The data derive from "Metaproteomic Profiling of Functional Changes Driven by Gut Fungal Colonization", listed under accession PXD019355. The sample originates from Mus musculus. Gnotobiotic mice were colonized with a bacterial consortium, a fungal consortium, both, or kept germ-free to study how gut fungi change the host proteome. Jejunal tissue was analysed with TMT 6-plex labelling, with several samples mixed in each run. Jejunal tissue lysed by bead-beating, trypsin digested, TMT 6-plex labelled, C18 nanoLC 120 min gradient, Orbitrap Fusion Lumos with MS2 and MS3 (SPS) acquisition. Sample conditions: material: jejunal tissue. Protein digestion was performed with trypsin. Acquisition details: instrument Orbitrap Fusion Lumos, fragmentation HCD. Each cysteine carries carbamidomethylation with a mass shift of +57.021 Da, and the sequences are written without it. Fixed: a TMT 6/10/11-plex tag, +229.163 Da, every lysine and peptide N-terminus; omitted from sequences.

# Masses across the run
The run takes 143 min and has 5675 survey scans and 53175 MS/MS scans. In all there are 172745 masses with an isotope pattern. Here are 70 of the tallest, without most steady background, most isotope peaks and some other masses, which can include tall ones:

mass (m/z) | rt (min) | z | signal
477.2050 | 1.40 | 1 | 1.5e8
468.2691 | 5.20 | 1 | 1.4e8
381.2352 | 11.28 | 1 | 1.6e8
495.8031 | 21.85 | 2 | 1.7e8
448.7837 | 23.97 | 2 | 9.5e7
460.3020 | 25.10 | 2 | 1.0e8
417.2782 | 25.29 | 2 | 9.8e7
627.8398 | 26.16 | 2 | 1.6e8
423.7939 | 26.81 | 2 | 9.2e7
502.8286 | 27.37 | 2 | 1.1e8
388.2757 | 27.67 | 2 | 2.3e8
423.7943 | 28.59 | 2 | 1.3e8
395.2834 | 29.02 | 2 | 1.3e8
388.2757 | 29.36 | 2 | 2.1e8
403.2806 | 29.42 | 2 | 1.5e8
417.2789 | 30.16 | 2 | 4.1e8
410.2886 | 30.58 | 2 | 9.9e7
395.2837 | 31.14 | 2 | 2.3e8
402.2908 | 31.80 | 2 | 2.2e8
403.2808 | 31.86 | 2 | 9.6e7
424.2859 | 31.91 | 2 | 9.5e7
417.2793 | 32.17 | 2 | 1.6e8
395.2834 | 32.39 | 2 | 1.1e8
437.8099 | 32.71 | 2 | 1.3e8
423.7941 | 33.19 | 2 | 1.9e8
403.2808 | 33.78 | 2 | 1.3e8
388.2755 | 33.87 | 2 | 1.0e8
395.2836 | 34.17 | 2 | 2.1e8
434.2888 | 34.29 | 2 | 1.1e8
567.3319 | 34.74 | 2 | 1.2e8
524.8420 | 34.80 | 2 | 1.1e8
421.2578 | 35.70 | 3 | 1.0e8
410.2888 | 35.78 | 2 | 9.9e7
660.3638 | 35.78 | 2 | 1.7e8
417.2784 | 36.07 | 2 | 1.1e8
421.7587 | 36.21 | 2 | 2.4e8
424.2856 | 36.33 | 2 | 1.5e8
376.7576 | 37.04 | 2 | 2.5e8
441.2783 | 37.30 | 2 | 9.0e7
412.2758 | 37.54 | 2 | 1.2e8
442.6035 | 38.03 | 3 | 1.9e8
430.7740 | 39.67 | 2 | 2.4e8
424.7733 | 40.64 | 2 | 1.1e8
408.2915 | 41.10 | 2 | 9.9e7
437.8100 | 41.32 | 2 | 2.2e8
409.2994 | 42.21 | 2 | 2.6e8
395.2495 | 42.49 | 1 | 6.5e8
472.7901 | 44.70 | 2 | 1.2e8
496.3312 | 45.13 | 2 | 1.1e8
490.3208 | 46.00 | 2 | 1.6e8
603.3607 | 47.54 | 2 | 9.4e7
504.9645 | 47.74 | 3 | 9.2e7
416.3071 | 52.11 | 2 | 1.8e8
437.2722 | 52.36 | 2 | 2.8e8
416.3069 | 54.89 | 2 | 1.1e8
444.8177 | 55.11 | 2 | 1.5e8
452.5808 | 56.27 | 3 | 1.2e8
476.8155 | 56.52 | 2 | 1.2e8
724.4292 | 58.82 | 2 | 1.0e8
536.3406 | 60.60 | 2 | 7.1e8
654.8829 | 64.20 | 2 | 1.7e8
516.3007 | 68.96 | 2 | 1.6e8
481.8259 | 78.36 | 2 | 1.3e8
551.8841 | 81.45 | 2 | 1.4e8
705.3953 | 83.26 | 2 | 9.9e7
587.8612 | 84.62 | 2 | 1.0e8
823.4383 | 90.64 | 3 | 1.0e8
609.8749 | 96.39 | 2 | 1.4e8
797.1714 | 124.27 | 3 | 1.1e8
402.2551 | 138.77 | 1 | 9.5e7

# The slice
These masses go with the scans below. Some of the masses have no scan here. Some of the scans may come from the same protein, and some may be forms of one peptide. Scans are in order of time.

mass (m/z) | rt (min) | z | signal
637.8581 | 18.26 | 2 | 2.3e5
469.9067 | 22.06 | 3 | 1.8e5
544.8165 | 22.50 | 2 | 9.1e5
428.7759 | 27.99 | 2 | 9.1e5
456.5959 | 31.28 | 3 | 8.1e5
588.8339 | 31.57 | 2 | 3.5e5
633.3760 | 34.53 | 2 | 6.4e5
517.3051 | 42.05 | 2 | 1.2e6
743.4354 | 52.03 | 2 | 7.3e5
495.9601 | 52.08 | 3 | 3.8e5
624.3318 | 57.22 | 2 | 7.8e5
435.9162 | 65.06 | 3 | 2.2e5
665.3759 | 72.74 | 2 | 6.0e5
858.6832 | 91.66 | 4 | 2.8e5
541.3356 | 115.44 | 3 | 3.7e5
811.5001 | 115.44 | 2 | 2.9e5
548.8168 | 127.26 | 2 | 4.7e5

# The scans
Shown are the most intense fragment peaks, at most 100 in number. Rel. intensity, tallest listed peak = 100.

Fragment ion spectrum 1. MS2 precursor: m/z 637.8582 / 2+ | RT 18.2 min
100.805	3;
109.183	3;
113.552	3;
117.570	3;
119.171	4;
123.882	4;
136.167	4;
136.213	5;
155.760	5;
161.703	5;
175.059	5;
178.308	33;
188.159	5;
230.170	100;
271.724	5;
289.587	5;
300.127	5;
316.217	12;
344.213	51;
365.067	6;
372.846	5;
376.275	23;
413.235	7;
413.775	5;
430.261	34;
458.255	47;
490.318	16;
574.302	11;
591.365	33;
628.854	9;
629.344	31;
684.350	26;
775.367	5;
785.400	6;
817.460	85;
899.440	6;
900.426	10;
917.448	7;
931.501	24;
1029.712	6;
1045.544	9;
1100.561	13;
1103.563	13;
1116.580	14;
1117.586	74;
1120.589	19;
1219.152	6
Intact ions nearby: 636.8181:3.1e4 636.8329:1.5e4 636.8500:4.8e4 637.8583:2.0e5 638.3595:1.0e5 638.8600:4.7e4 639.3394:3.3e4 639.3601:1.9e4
Match: NNPETNK, 0.98
Source protein: Protein FAM3D (Fam3d, P97805)
Assigned peaks: 230.170 whole tag; 316.217 a1; 344.213 b1; 376.275 y1; 430.261 a2; 458.255 b2; 490.318 y2; 591.365 y3; 628.854 p-H2O²⁺; 629.344 p-NH3²⁺; 684.350 b4; 785.400 b5; 817.460 y5; 899.440 b6; 931.501 y6

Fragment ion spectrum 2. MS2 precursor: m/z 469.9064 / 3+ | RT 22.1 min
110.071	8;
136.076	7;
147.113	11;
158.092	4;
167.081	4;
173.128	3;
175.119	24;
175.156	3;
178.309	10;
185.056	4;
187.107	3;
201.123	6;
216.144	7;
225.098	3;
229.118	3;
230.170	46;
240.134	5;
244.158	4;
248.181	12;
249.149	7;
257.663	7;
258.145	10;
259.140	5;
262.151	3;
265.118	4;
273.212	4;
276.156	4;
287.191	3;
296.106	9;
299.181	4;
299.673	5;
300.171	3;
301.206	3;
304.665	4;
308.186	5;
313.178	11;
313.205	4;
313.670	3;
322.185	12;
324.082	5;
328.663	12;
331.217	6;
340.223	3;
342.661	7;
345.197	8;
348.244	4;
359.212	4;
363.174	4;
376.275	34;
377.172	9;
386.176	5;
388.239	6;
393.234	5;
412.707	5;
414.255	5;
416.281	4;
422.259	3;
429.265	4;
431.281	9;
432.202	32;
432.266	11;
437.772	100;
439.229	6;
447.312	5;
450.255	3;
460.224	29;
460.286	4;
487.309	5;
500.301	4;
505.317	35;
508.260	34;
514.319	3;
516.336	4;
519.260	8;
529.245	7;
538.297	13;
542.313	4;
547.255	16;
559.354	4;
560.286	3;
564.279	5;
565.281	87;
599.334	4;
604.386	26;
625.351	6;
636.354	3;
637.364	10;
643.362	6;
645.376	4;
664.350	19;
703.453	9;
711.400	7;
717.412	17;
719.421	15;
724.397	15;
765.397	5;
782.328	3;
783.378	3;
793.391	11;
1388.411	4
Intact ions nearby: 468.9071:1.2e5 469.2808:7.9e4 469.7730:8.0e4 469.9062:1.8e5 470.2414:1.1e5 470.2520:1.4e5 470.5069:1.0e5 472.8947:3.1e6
Match: DDSHSVVYTR, 0.99
Source protein: Amino acid transporter heavy chain SLC3A1 (Slc3a1, Q91WV7)
Assigned peaks: 110.071 immonium H; 136.076 immonium Y; 158.092 y1-NH3; 175.119 y1; 230.170 whole tag; 259.140 y2-NH3; 342.661 b4²⁺; 345.197 b1; 377.172 b5-H2O²⁺; 386.176 b5²⁺; 439.229 y3; 460.224 b2; 519.260 a3; 529.245 b3-H2O; 538.297 y4; 547.255 b3; 637.364 y5; 724.397 y6

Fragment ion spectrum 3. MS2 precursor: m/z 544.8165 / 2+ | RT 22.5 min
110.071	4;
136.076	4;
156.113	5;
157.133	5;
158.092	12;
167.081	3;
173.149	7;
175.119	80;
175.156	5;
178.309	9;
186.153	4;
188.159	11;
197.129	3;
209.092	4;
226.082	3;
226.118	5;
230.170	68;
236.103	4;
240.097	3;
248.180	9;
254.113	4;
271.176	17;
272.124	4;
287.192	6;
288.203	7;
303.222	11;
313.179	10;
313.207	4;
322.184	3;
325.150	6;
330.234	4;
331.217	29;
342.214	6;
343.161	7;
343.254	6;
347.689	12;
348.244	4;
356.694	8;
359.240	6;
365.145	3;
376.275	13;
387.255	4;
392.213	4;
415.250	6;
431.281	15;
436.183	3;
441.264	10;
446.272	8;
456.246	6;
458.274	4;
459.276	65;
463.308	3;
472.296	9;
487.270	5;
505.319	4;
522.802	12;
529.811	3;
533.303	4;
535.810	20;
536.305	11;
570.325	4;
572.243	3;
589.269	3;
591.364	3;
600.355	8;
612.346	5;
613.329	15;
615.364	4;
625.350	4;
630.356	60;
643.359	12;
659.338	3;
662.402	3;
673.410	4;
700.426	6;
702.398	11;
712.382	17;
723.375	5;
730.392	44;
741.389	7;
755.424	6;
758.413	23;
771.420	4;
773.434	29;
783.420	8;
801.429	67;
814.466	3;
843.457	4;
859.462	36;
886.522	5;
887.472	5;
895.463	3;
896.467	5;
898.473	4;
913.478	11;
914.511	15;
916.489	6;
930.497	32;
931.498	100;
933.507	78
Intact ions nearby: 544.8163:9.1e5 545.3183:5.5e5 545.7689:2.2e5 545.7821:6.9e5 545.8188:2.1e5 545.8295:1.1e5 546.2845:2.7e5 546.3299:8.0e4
Match: TQPSSALR, 0.99
Source protein: Amino acid transporter heavy chain SLC3A1 (Slc3a1, Q91WV7)
Assigned peaks: 158.092 y1-NH3; 175.119 y1; 226.118 internal QP; 230.170 whole tag; 254.113 internal PSS-H2O; 271.176 y2-NH3; 272.124 internal PSS; 288.203 y2; 303.222 a1; 331.217 b1; 342.214 y3-NH3; 343.161 internal PSSA; 359.240 y3; 431.281 a2; 441.264 b2-H2O; 446.272 y4; 456.246 internal PSSAL; 459.276 b2; 533.303 y5; 535.810 p-H2O²⁺; 536.305 p-NH3²⁺; 612.346 y6-H2O; 613.329 y6-NH3; 615.364 a4; 625.350 b4-H2O; 630.356 y6; 643.359 b4; 702.398 a5; 712.382 b5-H2O; 730.392 b5; 741.389 y7-NH3; 758.413 y7; 773.434 a6; 783.420 b6-H2O; 801.429 b6; 886.522 a7; 914.511 b7

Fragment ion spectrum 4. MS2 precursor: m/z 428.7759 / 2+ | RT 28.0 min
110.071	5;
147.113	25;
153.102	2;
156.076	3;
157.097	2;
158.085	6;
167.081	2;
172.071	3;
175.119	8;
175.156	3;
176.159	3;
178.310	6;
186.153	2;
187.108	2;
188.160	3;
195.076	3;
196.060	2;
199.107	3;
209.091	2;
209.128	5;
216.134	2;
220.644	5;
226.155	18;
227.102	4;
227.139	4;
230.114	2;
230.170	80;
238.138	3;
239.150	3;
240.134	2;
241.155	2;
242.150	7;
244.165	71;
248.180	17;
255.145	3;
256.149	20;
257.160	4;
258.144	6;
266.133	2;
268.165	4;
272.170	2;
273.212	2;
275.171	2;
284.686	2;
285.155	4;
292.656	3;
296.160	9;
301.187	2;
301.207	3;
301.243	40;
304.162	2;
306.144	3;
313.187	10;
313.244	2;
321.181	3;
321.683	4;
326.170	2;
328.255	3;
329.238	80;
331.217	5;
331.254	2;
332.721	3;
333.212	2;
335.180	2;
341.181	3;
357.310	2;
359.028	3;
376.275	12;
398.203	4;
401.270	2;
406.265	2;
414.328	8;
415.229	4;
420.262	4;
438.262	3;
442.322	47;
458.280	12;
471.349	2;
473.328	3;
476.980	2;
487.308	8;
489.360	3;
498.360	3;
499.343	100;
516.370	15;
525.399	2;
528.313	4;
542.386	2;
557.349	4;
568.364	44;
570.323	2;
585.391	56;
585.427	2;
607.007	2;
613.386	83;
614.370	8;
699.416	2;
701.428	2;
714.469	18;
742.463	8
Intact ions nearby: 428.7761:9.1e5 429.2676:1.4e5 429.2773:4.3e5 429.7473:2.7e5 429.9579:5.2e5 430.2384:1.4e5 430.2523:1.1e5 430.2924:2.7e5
Match: no confident match

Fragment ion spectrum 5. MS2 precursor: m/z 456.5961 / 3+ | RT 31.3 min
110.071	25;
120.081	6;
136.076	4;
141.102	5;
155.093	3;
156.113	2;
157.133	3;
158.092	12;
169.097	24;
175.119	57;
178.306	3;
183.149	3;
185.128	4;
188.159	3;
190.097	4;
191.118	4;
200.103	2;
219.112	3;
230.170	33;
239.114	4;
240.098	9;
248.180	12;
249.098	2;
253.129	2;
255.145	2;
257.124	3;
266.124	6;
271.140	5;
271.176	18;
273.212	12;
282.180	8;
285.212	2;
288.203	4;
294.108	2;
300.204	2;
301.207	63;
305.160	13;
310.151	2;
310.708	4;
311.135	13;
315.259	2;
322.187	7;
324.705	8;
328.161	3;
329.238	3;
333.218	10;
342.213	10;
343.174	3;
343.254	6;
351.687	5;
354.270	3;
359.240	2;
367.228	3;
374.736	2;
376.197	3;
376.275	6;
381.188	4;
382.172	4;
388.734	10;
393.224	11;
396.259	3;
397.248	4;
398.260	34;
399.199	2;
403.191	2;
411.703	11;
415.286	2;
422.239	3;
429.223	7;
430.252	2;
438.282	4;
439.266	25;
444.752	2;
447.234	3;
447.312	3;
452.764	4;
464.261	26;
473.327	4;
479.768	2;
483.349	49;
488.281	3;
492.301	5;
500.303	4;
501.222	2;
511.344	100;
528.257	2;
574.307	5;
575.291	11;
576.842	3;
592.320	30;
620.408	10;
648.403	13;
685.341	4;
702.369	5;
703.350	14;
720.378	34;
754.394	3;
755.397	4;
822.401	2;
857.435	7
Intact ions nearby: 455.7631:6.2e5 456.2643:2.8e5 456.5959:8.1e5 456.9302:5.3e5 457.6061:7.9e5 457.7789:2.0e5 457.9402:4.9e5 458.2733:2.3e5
Match: APLHQQAAFR, 0.99
Source protein: Amino acid transporter heavy chain SLC3A1 (Slc3a1, Q91WV7)
Assigned peaks: 110.071 immonium H; 120.081 immonium F; 158.092 y1-NH3; 175.119 y1; 191.118 internal AF-CO; 200.103 internal QA; 219.112 internal AF; 230.170 whole tag; 257.124 internal QQ; 266.124 internal HQ; 271.140 internal QAA; 273.212 a1; 301.207 b1; 305.160 y2-NH3; 322.187 y2; 324.705 b4²⁺; 328.161 internal QQA; 376.197 y3-NH3; 388.734 b5²⁺; 393.224 y3; 398.260 b2; 399.199 internal QQAA; 429.223 y7²⁺; 447.234 y4-NH3; 452.764 b6²⁺; 464.261 y4; 479.768 b7-NH3²⁺; 483.349 a3; 488.281 b7²⁺; 511.344 b3; 575.291 y5-NH3; 592.320 y5; 620.408 a4; 648.403 b4; 703.350 y6-NH3; 720.378 y6; 857.435 y7

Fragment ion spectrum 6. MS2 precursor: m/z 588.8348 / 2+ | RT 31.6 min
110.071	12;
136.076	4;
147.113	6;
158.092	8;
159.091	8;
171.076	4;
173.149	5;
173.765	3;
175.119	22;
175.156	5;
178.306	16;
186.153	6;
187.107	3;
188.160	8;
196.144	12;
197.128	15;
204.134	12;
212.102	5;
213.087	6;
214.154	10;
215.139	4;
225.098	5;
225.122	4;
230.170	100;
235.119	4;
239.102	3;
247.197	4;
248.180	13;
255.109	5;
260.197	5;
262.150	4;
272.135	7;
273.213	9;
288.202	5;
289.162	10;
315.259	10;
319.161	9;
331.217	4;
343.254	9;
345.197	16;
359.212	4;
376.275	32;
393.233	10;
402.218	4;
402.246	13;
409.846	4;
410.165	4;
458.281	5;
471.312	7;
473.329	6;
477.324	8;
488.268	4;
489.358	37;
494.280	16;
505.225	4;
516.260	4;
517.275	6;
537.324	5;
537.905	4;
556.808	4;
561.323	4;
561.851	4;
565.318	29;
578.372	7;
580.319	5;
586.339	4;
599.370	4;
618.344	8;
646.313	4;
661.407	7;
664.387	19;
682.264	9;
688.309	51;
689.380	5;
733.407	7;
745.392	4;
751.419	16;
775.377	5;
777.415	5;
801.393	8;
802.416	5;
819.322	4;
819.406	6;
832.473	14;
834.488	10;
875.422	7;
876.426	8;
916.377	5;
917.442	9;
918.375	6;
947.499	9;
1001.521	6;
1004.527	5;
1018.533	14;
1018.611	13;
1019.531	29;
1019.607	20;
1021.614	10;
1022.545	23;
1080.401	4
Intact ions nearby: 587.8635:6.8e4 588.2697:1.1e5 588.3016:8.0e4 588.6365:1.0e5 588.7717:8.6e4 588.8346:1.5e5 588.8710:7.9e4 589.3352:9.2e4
Match: DGNGDLK, 0.90
Source protein: Amino acid transporter heavy chain SLC3A1 (Slc3a1, Q91WV7)
Assigned peaks: 230.170 whole tag; 345.197 b1; 376.275 y1; 402.218 b2; 488.268 a3; 489.358 y2; 516.260 b3; 580.319 p-NH3²⁺; 661.407 y4; 688.309 b5; 801.393 b6; 832.473 y6
Probably co-isolated: TYAVSHTQEDLNR (3+), giving 175.119 y1; 289.162 y2; 402.246 y3; 494.280 b2; 517.275 y4; 565.318 b3; 646.313 y5; 664.387 b4; 751.419 b5; 875.422 y7

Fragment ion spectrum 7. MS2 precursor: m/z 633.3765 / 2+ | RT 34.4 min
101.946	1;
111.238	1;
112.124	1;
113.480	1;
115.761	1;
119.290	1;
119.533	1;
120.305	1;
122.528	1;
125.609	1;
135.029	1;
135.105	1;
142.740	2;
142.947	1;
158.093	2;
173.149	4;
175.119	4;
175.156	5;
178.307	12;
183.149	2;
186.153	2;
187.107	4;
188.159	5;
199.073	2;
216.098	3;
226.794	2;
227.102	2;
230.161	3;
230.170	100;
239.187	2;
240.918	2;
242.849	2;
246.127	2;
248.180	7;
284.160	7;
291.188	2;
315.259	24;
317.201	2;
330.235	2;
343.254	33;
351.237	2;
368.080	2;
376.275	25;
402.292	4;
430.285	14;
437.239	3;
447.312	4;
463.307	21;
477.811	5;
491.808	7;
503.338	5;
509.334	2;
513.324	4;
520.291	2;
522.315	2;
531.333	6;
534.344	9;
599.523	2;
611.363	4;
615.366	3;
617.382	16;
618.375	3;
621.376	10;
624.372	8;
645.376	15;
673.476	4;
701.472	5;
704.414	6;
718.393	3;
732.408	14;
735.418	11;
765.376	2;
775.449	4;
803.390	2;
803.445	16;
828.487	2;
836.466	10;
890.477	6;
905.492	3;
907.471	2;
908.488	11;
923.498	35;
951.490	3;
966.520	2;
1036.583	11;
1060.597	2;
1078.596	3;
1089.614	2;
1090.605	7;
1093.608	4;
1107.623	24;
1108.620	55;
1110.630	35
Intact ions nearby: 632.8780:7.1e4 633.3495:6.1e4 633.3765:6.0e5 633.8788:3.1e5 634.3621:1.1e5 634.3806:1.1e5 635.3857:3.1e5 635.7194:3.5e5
Match: LSTNSASK, 0.99
Source protein: Amino acid transporter heavy chain SLC3A1 (Slc3a1, Q91WV7)
Assigned peaks: 230.170 whole tag; 315.259 a1; 343.254 b1; 376.275 y1; 402.292 a2; 430.285 b2; 463.307 y2; 503.338 a3; 513.324 b3-H2O; 531.333 b3; 534.344 y3; 617.382 a4; 621.376 y4; 624.372 p-H2O²⁺; 645.376 b4; 704.414 a5; 718.393 y5-NH3; 732.408 b5; 735.418 y5; 775.449 a6; 803.445 b6; 836.466 y6; 890.477 b7; 905.492 y7-H2O; 923.498 y7

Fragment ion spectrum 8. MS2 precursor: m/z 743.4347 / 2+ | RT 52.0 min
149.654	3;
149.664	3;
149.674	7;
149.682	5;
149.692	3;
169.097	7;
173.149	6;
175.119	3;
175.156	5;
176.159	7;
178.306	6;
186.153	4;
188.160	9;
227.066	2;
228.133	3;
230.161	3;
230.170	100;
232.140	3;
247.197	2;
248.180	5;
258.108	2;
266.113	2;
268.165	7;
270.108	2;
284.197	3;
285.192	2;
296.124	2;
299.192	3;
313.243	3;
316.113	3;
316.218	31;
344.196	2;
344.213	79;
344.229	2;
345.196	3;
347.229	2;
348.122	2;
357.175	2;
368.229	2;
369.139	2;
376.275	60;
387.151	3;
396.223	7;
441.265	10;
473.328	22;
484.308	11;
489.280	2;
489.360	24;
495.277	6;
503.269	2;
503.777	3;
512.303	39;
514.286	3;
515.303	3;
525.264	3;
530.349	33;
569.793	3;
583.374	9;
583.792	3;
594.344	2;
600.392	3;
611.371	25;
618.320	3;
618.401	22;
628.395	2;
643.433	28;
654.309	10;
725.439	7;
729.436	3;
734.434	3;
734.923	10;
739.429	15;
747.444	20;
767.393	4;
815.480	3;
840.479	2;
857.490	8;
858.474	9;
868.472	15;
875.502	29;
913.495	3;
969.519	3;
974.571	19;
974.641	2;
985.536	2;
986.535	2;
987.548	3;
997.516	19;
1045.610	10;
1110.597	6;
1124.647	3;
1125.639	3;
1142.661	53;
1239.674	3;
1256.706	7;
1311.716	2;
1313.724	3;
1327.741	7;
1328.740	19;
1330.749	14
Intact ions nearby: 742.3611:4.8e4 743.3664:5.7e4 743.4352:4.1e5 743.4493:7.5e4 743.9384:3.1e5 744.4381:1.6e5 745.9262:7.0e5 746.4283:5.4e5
Match: NPAVQEEIK, 0.99
Source protein: Amino acid transporter heavy chain SLC3A1 (Slc3a1, Q91WV7)
Assigned peaks: 169.097 internal PA; 228.133 internal VQ; 230.170 whole tag; 258.108 internal QE; 268.165 internal PAV; 316.218 a1; 344.213 b1; 357.175 internal VQE; 369.139 internal QEE-H2O; 376.275 y1; 387.151 internal QEE; 396.223 internal PAVQ; 441.265 b2; 484.308 a3; 489.360 y2; 495.277 b3-NH3; 512.303 b3; 525.264 internal PAVQE; 583.374 a4; 594.344 b4-NH3; 600.392 y3-H2O; 611.371 b4; 618.401 y3; 654.309 internal PAVQEE; 729.436 y4-H2O; 734.434 p-H2O²⁺; 734.923 p-NH3²⁺; 739.429 b5; 747.444 y4; 840.479 a6; 857.490 y5-H2O; 858.474 y5-NH3; 868.472 b6; 875.502 y5; 969.519 a7; 974.571 y6; 997.516 b7; 1045.610 y7; 1110.597 b8; 1124.647 y8-H2O; 1125.639 y8-NH3; 1142.661 y8

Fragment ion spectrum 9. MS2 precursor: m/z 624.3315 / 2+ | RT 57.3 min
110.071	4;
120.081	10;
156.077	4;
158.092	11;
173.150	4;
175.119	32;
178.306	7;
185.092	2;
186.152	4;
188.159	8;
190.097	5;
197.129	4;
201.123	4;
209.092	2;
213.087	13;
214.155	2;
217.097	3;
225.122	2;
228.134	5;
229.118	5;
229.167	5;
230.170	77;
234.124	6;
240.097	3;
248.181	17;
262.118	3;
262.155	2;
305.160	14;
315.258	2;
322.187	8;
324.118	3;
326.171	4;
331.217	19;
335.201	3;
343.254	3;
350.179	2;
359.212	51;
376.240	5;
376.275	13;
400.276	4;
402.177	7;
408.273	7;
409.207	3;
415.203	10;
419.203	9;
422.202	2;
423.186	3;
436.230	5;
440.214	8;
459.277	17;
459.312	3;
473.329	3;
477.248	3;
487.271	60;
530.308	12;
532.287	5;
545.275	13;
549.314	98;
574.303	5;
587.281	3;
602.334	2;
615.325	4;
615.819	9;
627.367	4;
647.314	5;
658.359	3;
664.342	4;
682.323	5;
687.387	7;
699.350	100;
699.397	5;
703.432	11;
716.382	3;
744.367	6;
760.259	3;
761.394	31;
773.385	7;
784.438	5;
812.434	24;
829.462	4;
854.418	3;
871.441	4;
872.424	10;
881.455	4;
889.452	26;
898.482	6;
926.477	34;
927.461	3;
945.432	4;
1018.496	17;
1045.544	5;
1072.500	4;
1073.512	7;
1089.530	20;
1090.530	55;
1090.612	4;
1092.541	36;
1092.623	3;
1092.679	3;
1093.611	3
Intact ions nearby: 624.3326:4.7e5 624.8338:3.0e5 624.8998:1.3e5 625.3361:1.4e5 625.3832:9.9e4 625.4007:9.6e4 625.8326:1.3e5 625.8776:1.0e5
Match: EQPDLNFR, 0.99
Source protein: Amino acid transporter heavy chain SLC3A1 (Slc3a1, Q91WV7)
Assigned peaks: 120.081 immonium F; 158.092 y1-NH3; 175.119 y1; 185.092 internal PD-CO; 201.123 internal DL-CO; 213.087 internal PD; 228.134 internal LN; 229.118 internal DL; 230.170 whole tag; 234.124 internal NF-CO; 262.118 internal NF; 305.160 y2-NH3; 322.187 y2; 326.171 internal PDL; 331.217 a1; 359.212 b1; 419.203 y3-NH3; 436.230 y3; 440.214 internal PDLN; 459.277 a2; 487.271 b2; 532.287 y4-NH3; 549.314 y4; 587.281 internal PDLNF; 615.325 p-H2O²⁺; 615.819 p-NH3²⁺; 647.314 y5-NH3; 664.342 y5; 682.323 b4-NH3; 699.350 b4; 744.367 y6-NH3; 761.394 y6; 784.438 a5; 812.434 b5; 871.441 y7-H2O; 872.424 y7-NH3; 889.452 y7; 898.482 a6; 926.477 b6

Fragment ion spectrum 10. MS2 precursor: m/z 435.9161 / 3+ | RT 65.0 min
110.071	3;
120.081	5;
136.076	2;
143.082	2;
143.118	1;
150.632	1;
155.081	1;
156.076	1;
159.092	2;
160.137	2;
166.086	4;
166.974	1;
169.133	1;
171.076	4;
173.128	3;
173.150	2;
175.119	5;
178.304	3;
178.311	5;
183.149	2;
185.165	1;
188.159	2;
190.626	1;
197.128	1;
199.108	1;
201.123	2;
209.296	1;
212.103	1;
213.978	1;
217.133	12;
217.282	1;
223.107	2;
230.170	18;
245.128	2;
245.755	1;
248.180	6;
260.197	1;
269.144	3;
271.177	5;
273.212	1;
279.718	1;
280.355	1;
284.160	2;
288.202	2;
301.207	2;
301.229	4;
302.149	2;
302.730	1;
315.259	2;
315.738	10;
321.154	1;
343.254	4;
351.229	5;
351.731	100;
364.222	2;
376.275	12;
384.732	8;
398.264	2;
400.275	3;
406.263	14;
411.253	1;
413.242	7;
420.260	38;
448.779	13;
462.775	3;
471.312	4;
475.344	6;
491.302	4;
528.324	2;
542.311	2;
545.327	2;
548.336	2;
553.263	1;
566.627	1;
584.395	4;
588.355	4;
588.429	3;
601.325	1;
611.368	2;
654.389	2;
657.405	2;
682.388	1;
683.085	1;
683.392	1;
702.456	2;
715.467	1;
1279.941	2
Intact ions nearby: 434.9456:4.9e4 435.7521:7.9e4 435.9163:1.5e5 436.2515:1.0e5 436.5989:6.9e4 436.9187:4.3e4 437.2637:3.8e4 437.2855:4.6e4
Match: KDHPFGF, 0.70
Source protein: SUMO-conjugating enzyme UBC9 (Ube2i, P63280), if the peptide is right
Assigned peaks: 110.071 immonium H; 120.081 immonium F; 166.086 y1; 223.107 y2; 230.170 whole tag; 302.149 internal PFG; 351.731 b2²⁺; 411.253 b3-H2O²⁺; 420.260 b3²⁺; 702.456 b2

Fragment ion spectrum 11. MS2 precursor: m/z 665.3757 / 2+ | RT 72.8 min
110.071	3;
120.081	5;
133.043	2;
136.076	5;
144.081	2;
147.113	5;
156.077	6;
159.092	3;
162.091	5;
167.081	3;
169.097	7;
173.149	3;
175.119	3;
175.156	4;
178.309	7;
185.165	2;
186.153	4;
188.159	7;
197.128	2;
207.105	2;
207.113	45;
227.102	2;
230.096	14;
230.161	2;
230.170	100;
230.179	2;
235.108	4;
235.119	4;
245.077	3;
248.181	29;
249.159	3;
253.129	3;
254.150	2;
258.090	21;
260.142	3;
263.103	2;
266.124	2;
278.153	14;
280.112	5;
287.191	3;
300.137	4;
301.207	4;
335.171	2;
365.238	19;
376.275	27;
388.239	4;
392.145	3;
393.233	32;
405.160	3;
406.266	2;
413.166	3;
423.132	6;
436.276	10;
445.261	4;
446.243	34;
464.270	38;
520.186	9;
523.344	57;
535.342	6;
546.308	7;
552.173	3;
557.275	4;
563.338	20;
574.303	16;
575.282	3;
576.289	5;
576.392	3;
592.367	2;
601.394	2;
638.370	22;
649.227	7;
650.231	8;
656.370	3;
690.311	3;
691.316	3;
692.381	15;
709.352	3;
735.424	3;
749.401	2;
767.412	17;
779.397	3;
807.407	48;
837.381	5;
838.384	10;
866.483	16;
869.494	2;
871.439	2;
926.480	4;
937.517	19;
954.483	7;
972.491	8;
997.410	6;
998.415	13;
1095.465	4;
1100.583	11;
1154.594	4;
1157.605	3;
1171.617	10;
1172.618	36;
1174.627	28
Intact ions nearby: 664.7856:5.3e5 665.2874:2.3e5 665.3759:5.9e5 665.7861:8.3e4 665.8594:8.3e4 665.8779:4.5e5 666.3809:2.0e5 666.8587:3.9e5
Match: YAVEDFK, 0.99
Source protein: Amino acid transporter heavy chain SLC3A1 (Slc3a1, Q91WV7)
Assigned peaks: 120.081 immonium F; 136.076 immonium Y; 230.170 whole tag; 365.238 a1; 376.275 y1; 392.145 internal EDF; 393.233 b1; 436.276 a2; 464.270 b2; 523.344 y2; 535.342 a3; 563.338 b3; 638.370 y3; 656.370 p-H2O²⁺; 692.381 b4; 749.401 y4-H2O; 767.412 y4; 807.407 b5; 866.483 y5; 926.480 a6; 937.517 y6; 954.483 b6

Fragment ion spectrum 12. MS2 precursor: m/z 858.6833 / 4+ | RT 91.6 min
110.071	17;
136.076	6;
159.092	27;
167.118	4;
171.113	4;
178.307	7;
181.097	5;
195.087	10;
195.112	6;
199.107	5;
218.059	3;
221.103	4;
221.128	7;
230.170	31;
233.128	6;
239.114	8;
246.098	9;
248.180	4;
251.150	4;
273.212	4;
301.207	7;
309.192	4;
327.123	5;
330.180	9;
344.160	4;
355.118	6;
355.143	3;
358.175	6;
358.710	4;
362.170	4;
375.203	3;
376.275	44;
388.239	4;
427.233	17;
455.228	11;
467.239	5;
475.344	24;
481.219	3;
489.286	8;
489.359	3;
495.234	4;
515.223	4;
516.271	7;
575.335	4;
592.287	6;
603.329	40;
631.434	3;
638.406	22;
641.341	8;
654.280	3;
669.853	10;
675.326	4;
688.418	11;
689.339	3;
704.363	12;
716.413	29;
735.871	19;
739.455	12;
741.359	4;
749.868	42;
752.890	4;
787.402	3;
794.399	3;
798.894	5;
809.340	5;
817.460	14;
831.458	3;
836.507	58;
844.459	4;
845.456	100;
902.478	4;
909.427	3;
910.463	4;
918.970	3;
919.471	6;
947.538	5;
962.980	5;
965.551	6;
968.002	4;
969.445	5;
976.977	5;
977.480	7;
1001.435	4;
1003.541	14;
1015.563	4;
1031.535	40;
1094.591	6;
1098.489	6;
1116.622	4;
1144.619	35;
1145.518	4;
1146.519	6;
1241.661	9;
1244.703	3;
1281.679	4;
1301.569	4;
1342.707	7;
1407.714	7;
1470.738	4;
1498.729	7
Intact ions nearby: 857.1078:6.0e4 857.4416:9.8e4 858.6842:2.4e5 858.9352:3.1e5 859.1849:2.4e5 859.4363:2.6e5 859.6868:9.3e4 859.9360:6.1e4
Match: ASTNLEWLHGCPPPYHTFEEPTYVK, 0.99
Source protein: Cytochrome c oxidase subunit 1 (Mtco1, P00397)
Assigned peaks: 110.071 immonium H; 136.076 immonium Y; 159.092 immonium W; 167.118 internal PP-CO; 171.113 internal PT-CO; 181.097 internal PT-H2O; 195.087 internal HG; 195.112 internal PP; 199.107 internal PT; 218.059 internal GC; 221.103 internal HT-H2O; 230.170 whole tag; 239.114 internal HT; 251.150 internal LH; 273.212 a1; 301.207 b1; 344.160 internal PTY-H2O; 355.118 internal HGC; 355.143 internal CPP; 358.175 internal PPY; 362.170 internal PTY; 376.275 y1; 388.239 b2; 455.228 internal PPPY; 475.344 y2; 489.286 b3; 495.234 internal PPYH; 515.223 internal HTFE; 575.335 a4; 592.287 internal PPPYH; 603.329 b4; 638.406 y3; 641.341 b9²⁺; 669.853 b10²⁺; 688.418 a5; 716.413 b5; 739.455 y4; 741.359 b11-NH3²⁺; 749.868 b11²⁺; 817.460 a6; 836.507 y5; 845.456 b6; 910.463 y13-NH3²⁺; 918.970 y13²⁺; 919.471 y13²⁺ isotope; 947.538 y6-H2O; 965.551 y6; 976.977 b15²⁺; 977.480 b15²⁺ isotope; 1003.541 a7; 1031.535 b7; 1094.591 y7; 1116.622 a8; 1144.619 b8; 1241.661 y8; 1281.679 b9; 1342.707 y9; 1470.738 a11; 1498.729 b11

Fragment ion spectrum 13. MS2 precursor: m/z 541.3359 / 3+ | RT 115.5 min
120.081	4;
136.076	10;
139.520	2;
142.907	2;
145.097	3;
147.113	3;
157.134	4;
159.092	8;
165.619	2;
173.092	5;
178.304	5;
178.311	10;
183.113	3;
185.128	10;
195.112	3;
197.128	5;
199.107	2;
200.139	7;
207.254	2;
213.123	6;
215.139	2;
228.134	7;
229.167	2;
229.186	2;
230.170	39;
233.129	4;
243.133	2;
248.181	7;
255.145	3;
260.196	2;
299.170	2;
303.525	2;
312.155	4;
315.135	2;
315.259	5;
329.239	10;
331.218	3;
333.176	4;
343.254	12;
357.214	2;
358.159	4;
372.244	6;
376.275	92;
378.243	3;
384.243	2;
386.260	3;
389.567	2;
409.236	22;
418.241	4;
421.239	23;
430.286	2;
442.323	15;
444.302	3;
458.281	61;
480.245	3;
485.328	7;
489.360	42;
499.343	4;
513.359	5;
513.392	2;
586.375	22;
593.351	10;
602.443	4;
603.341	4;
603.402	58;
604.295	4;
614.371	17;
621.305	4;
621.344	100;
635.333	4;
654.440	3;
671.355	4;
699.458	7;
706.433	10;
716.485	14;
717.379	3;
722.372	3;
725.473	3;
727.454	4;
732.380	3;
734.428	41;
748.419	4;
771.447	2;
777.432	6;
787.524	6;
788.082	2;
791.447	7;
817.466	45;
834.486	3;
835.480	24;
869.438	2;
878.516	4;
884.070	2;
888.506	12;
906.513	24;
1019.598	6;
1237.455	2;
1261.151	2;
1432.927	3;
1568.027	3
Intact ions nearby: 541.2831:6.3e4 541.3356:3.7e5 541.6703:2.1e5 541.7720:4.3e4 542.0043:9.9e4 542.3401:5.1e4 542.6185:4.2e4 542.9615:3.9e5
Match: LDYITALNIK, 0.99
Source protein: Amino acid transporter heavy chain SLC3A1 (Slc3a1, Q91WV7)
Assigned peaks: 136.076 immonium Y; 145.097 internal TA-CO; 157.134 internal AL-CO; 173.092 internal TA; 185.128 internal AL; 197.128 internal IT-H2O; 200.139 internal LN-CO; 215.139 internal IT; 228.134 internal LN; 230.170 whole tag; 299.170 internal ALN; 315.259 a1; 343.254 b1; 376.275 y1; 430.286 a2; 458.281 b2; 489.360 y2; 586.375 y3-NH3; 593.351 a3; 603.402 y3; 621.344 b3; 699.458 y4-NH3; 706.433 a4; 716.485 y4; 734.428 b4; 787.524 y5; 817.466 b5-H2O; 835.480 b5; 878.516 a6; 888.506 b6-H2O; 906.513 b6; 1019.598 b7

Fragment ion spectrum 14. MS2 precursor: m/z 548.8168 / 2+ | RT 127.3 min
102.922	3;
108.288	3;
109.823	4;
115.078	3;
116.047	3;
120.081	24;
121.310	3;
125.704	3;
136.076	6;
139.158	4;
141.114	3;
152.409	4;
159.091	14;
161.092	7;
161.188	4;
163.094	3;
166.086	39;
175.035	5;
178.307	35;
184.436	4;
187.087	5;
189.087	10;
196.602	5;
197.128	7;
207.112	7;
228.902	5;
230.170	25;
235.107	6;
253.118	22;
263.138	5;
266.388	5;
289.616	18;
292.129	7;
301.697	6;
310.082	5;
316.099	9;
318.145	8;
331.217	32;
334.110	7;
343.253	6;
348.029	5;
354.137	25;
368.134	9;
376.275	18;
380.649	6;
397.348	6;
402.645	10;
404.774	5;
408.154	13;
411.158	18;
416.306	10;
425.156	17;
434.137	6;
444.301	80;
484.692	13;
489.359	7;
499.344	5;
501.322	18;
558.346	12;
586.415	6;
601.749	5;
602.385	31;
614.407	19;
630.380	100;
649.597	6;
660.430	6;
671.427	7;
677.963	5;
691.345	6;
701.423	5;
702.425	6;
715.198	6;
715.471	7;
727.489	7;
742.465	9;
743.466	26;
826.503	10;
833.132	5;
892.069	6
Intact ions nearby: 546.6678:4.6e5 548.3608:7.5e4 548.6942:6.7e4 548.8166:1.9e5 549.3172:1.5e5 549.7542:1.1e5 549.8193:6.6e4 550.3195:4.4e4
Match: TLWITSF, 0.99
Source protein: Amino acid transporter heavy chain SLC3A1 (Slc3a1, Q91WV7)
Assigned peaks: 120.081 immonium F; 159.091 immonium W; 161.092 internal TS-CO; 166.086 y1; 189.087 internal TS; 230.170 whole tag; 235.107 y2-H2O; 253.118 y2; 331.217 b1; 416.306 a2; 444.301 b2; 602.385 a3; 630.380 b3; 715.471 a4; 743.466 b4; 826.503 b5-H2O

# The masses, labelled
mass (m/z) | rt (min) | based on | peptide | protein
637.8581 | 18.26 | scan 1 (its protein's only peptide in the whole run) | NNPETNK | Fam3d (rests on one peptide)
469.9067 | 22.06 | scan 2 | DDSHSVVYTR | Slc3a1
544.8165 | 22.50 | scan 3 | TQPSSALR | Slc3a1
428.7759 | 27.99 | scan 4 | unknown | -
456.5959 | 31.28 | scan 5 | APLHQQAAFR | Slc3a1
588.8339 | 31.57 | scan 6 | DGNGDLK | Slc3a1
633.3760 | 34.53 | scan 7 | LSTNSASK | Slc3a1
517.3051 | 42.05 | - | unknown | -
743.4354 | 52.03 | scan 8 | NPAVQEEIK | Slc3a1
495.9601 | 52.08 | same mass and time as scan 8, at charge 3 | NPAVQEEIK | Slc3a1
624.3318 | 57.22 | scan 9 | EQPDLNFR | Slc3a1
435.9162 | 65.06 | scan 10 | KDHPFGF (uncertain) | Ube2i, if the peptide is right
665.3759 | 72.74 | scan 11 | YAVEDFK | Slc3a1
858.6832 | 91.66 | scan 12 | ASTNLEWLHGCPPPYHTFEEPTYVK | Mtco1
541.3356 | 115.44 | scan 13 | LDYITALNIK | Slc3a1
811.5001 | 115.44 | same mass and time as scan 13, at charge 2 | LDYITALNIK | Slc3a1
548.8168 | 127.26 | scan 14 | TLWITSF | Slc3a1

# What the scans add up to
- Scans 2, 3, 5, 6, 7, 8, 9, 11, 13 and 14: 10 peptides of Amino acid transporter heavy chain SLC3A1 (Slc3a1, Q91WV7). These scans cover residues 136-142, 148-164, 174-180, 280-296, 542-549, 574-583, 622-629 and 654-663 of its 685 residues.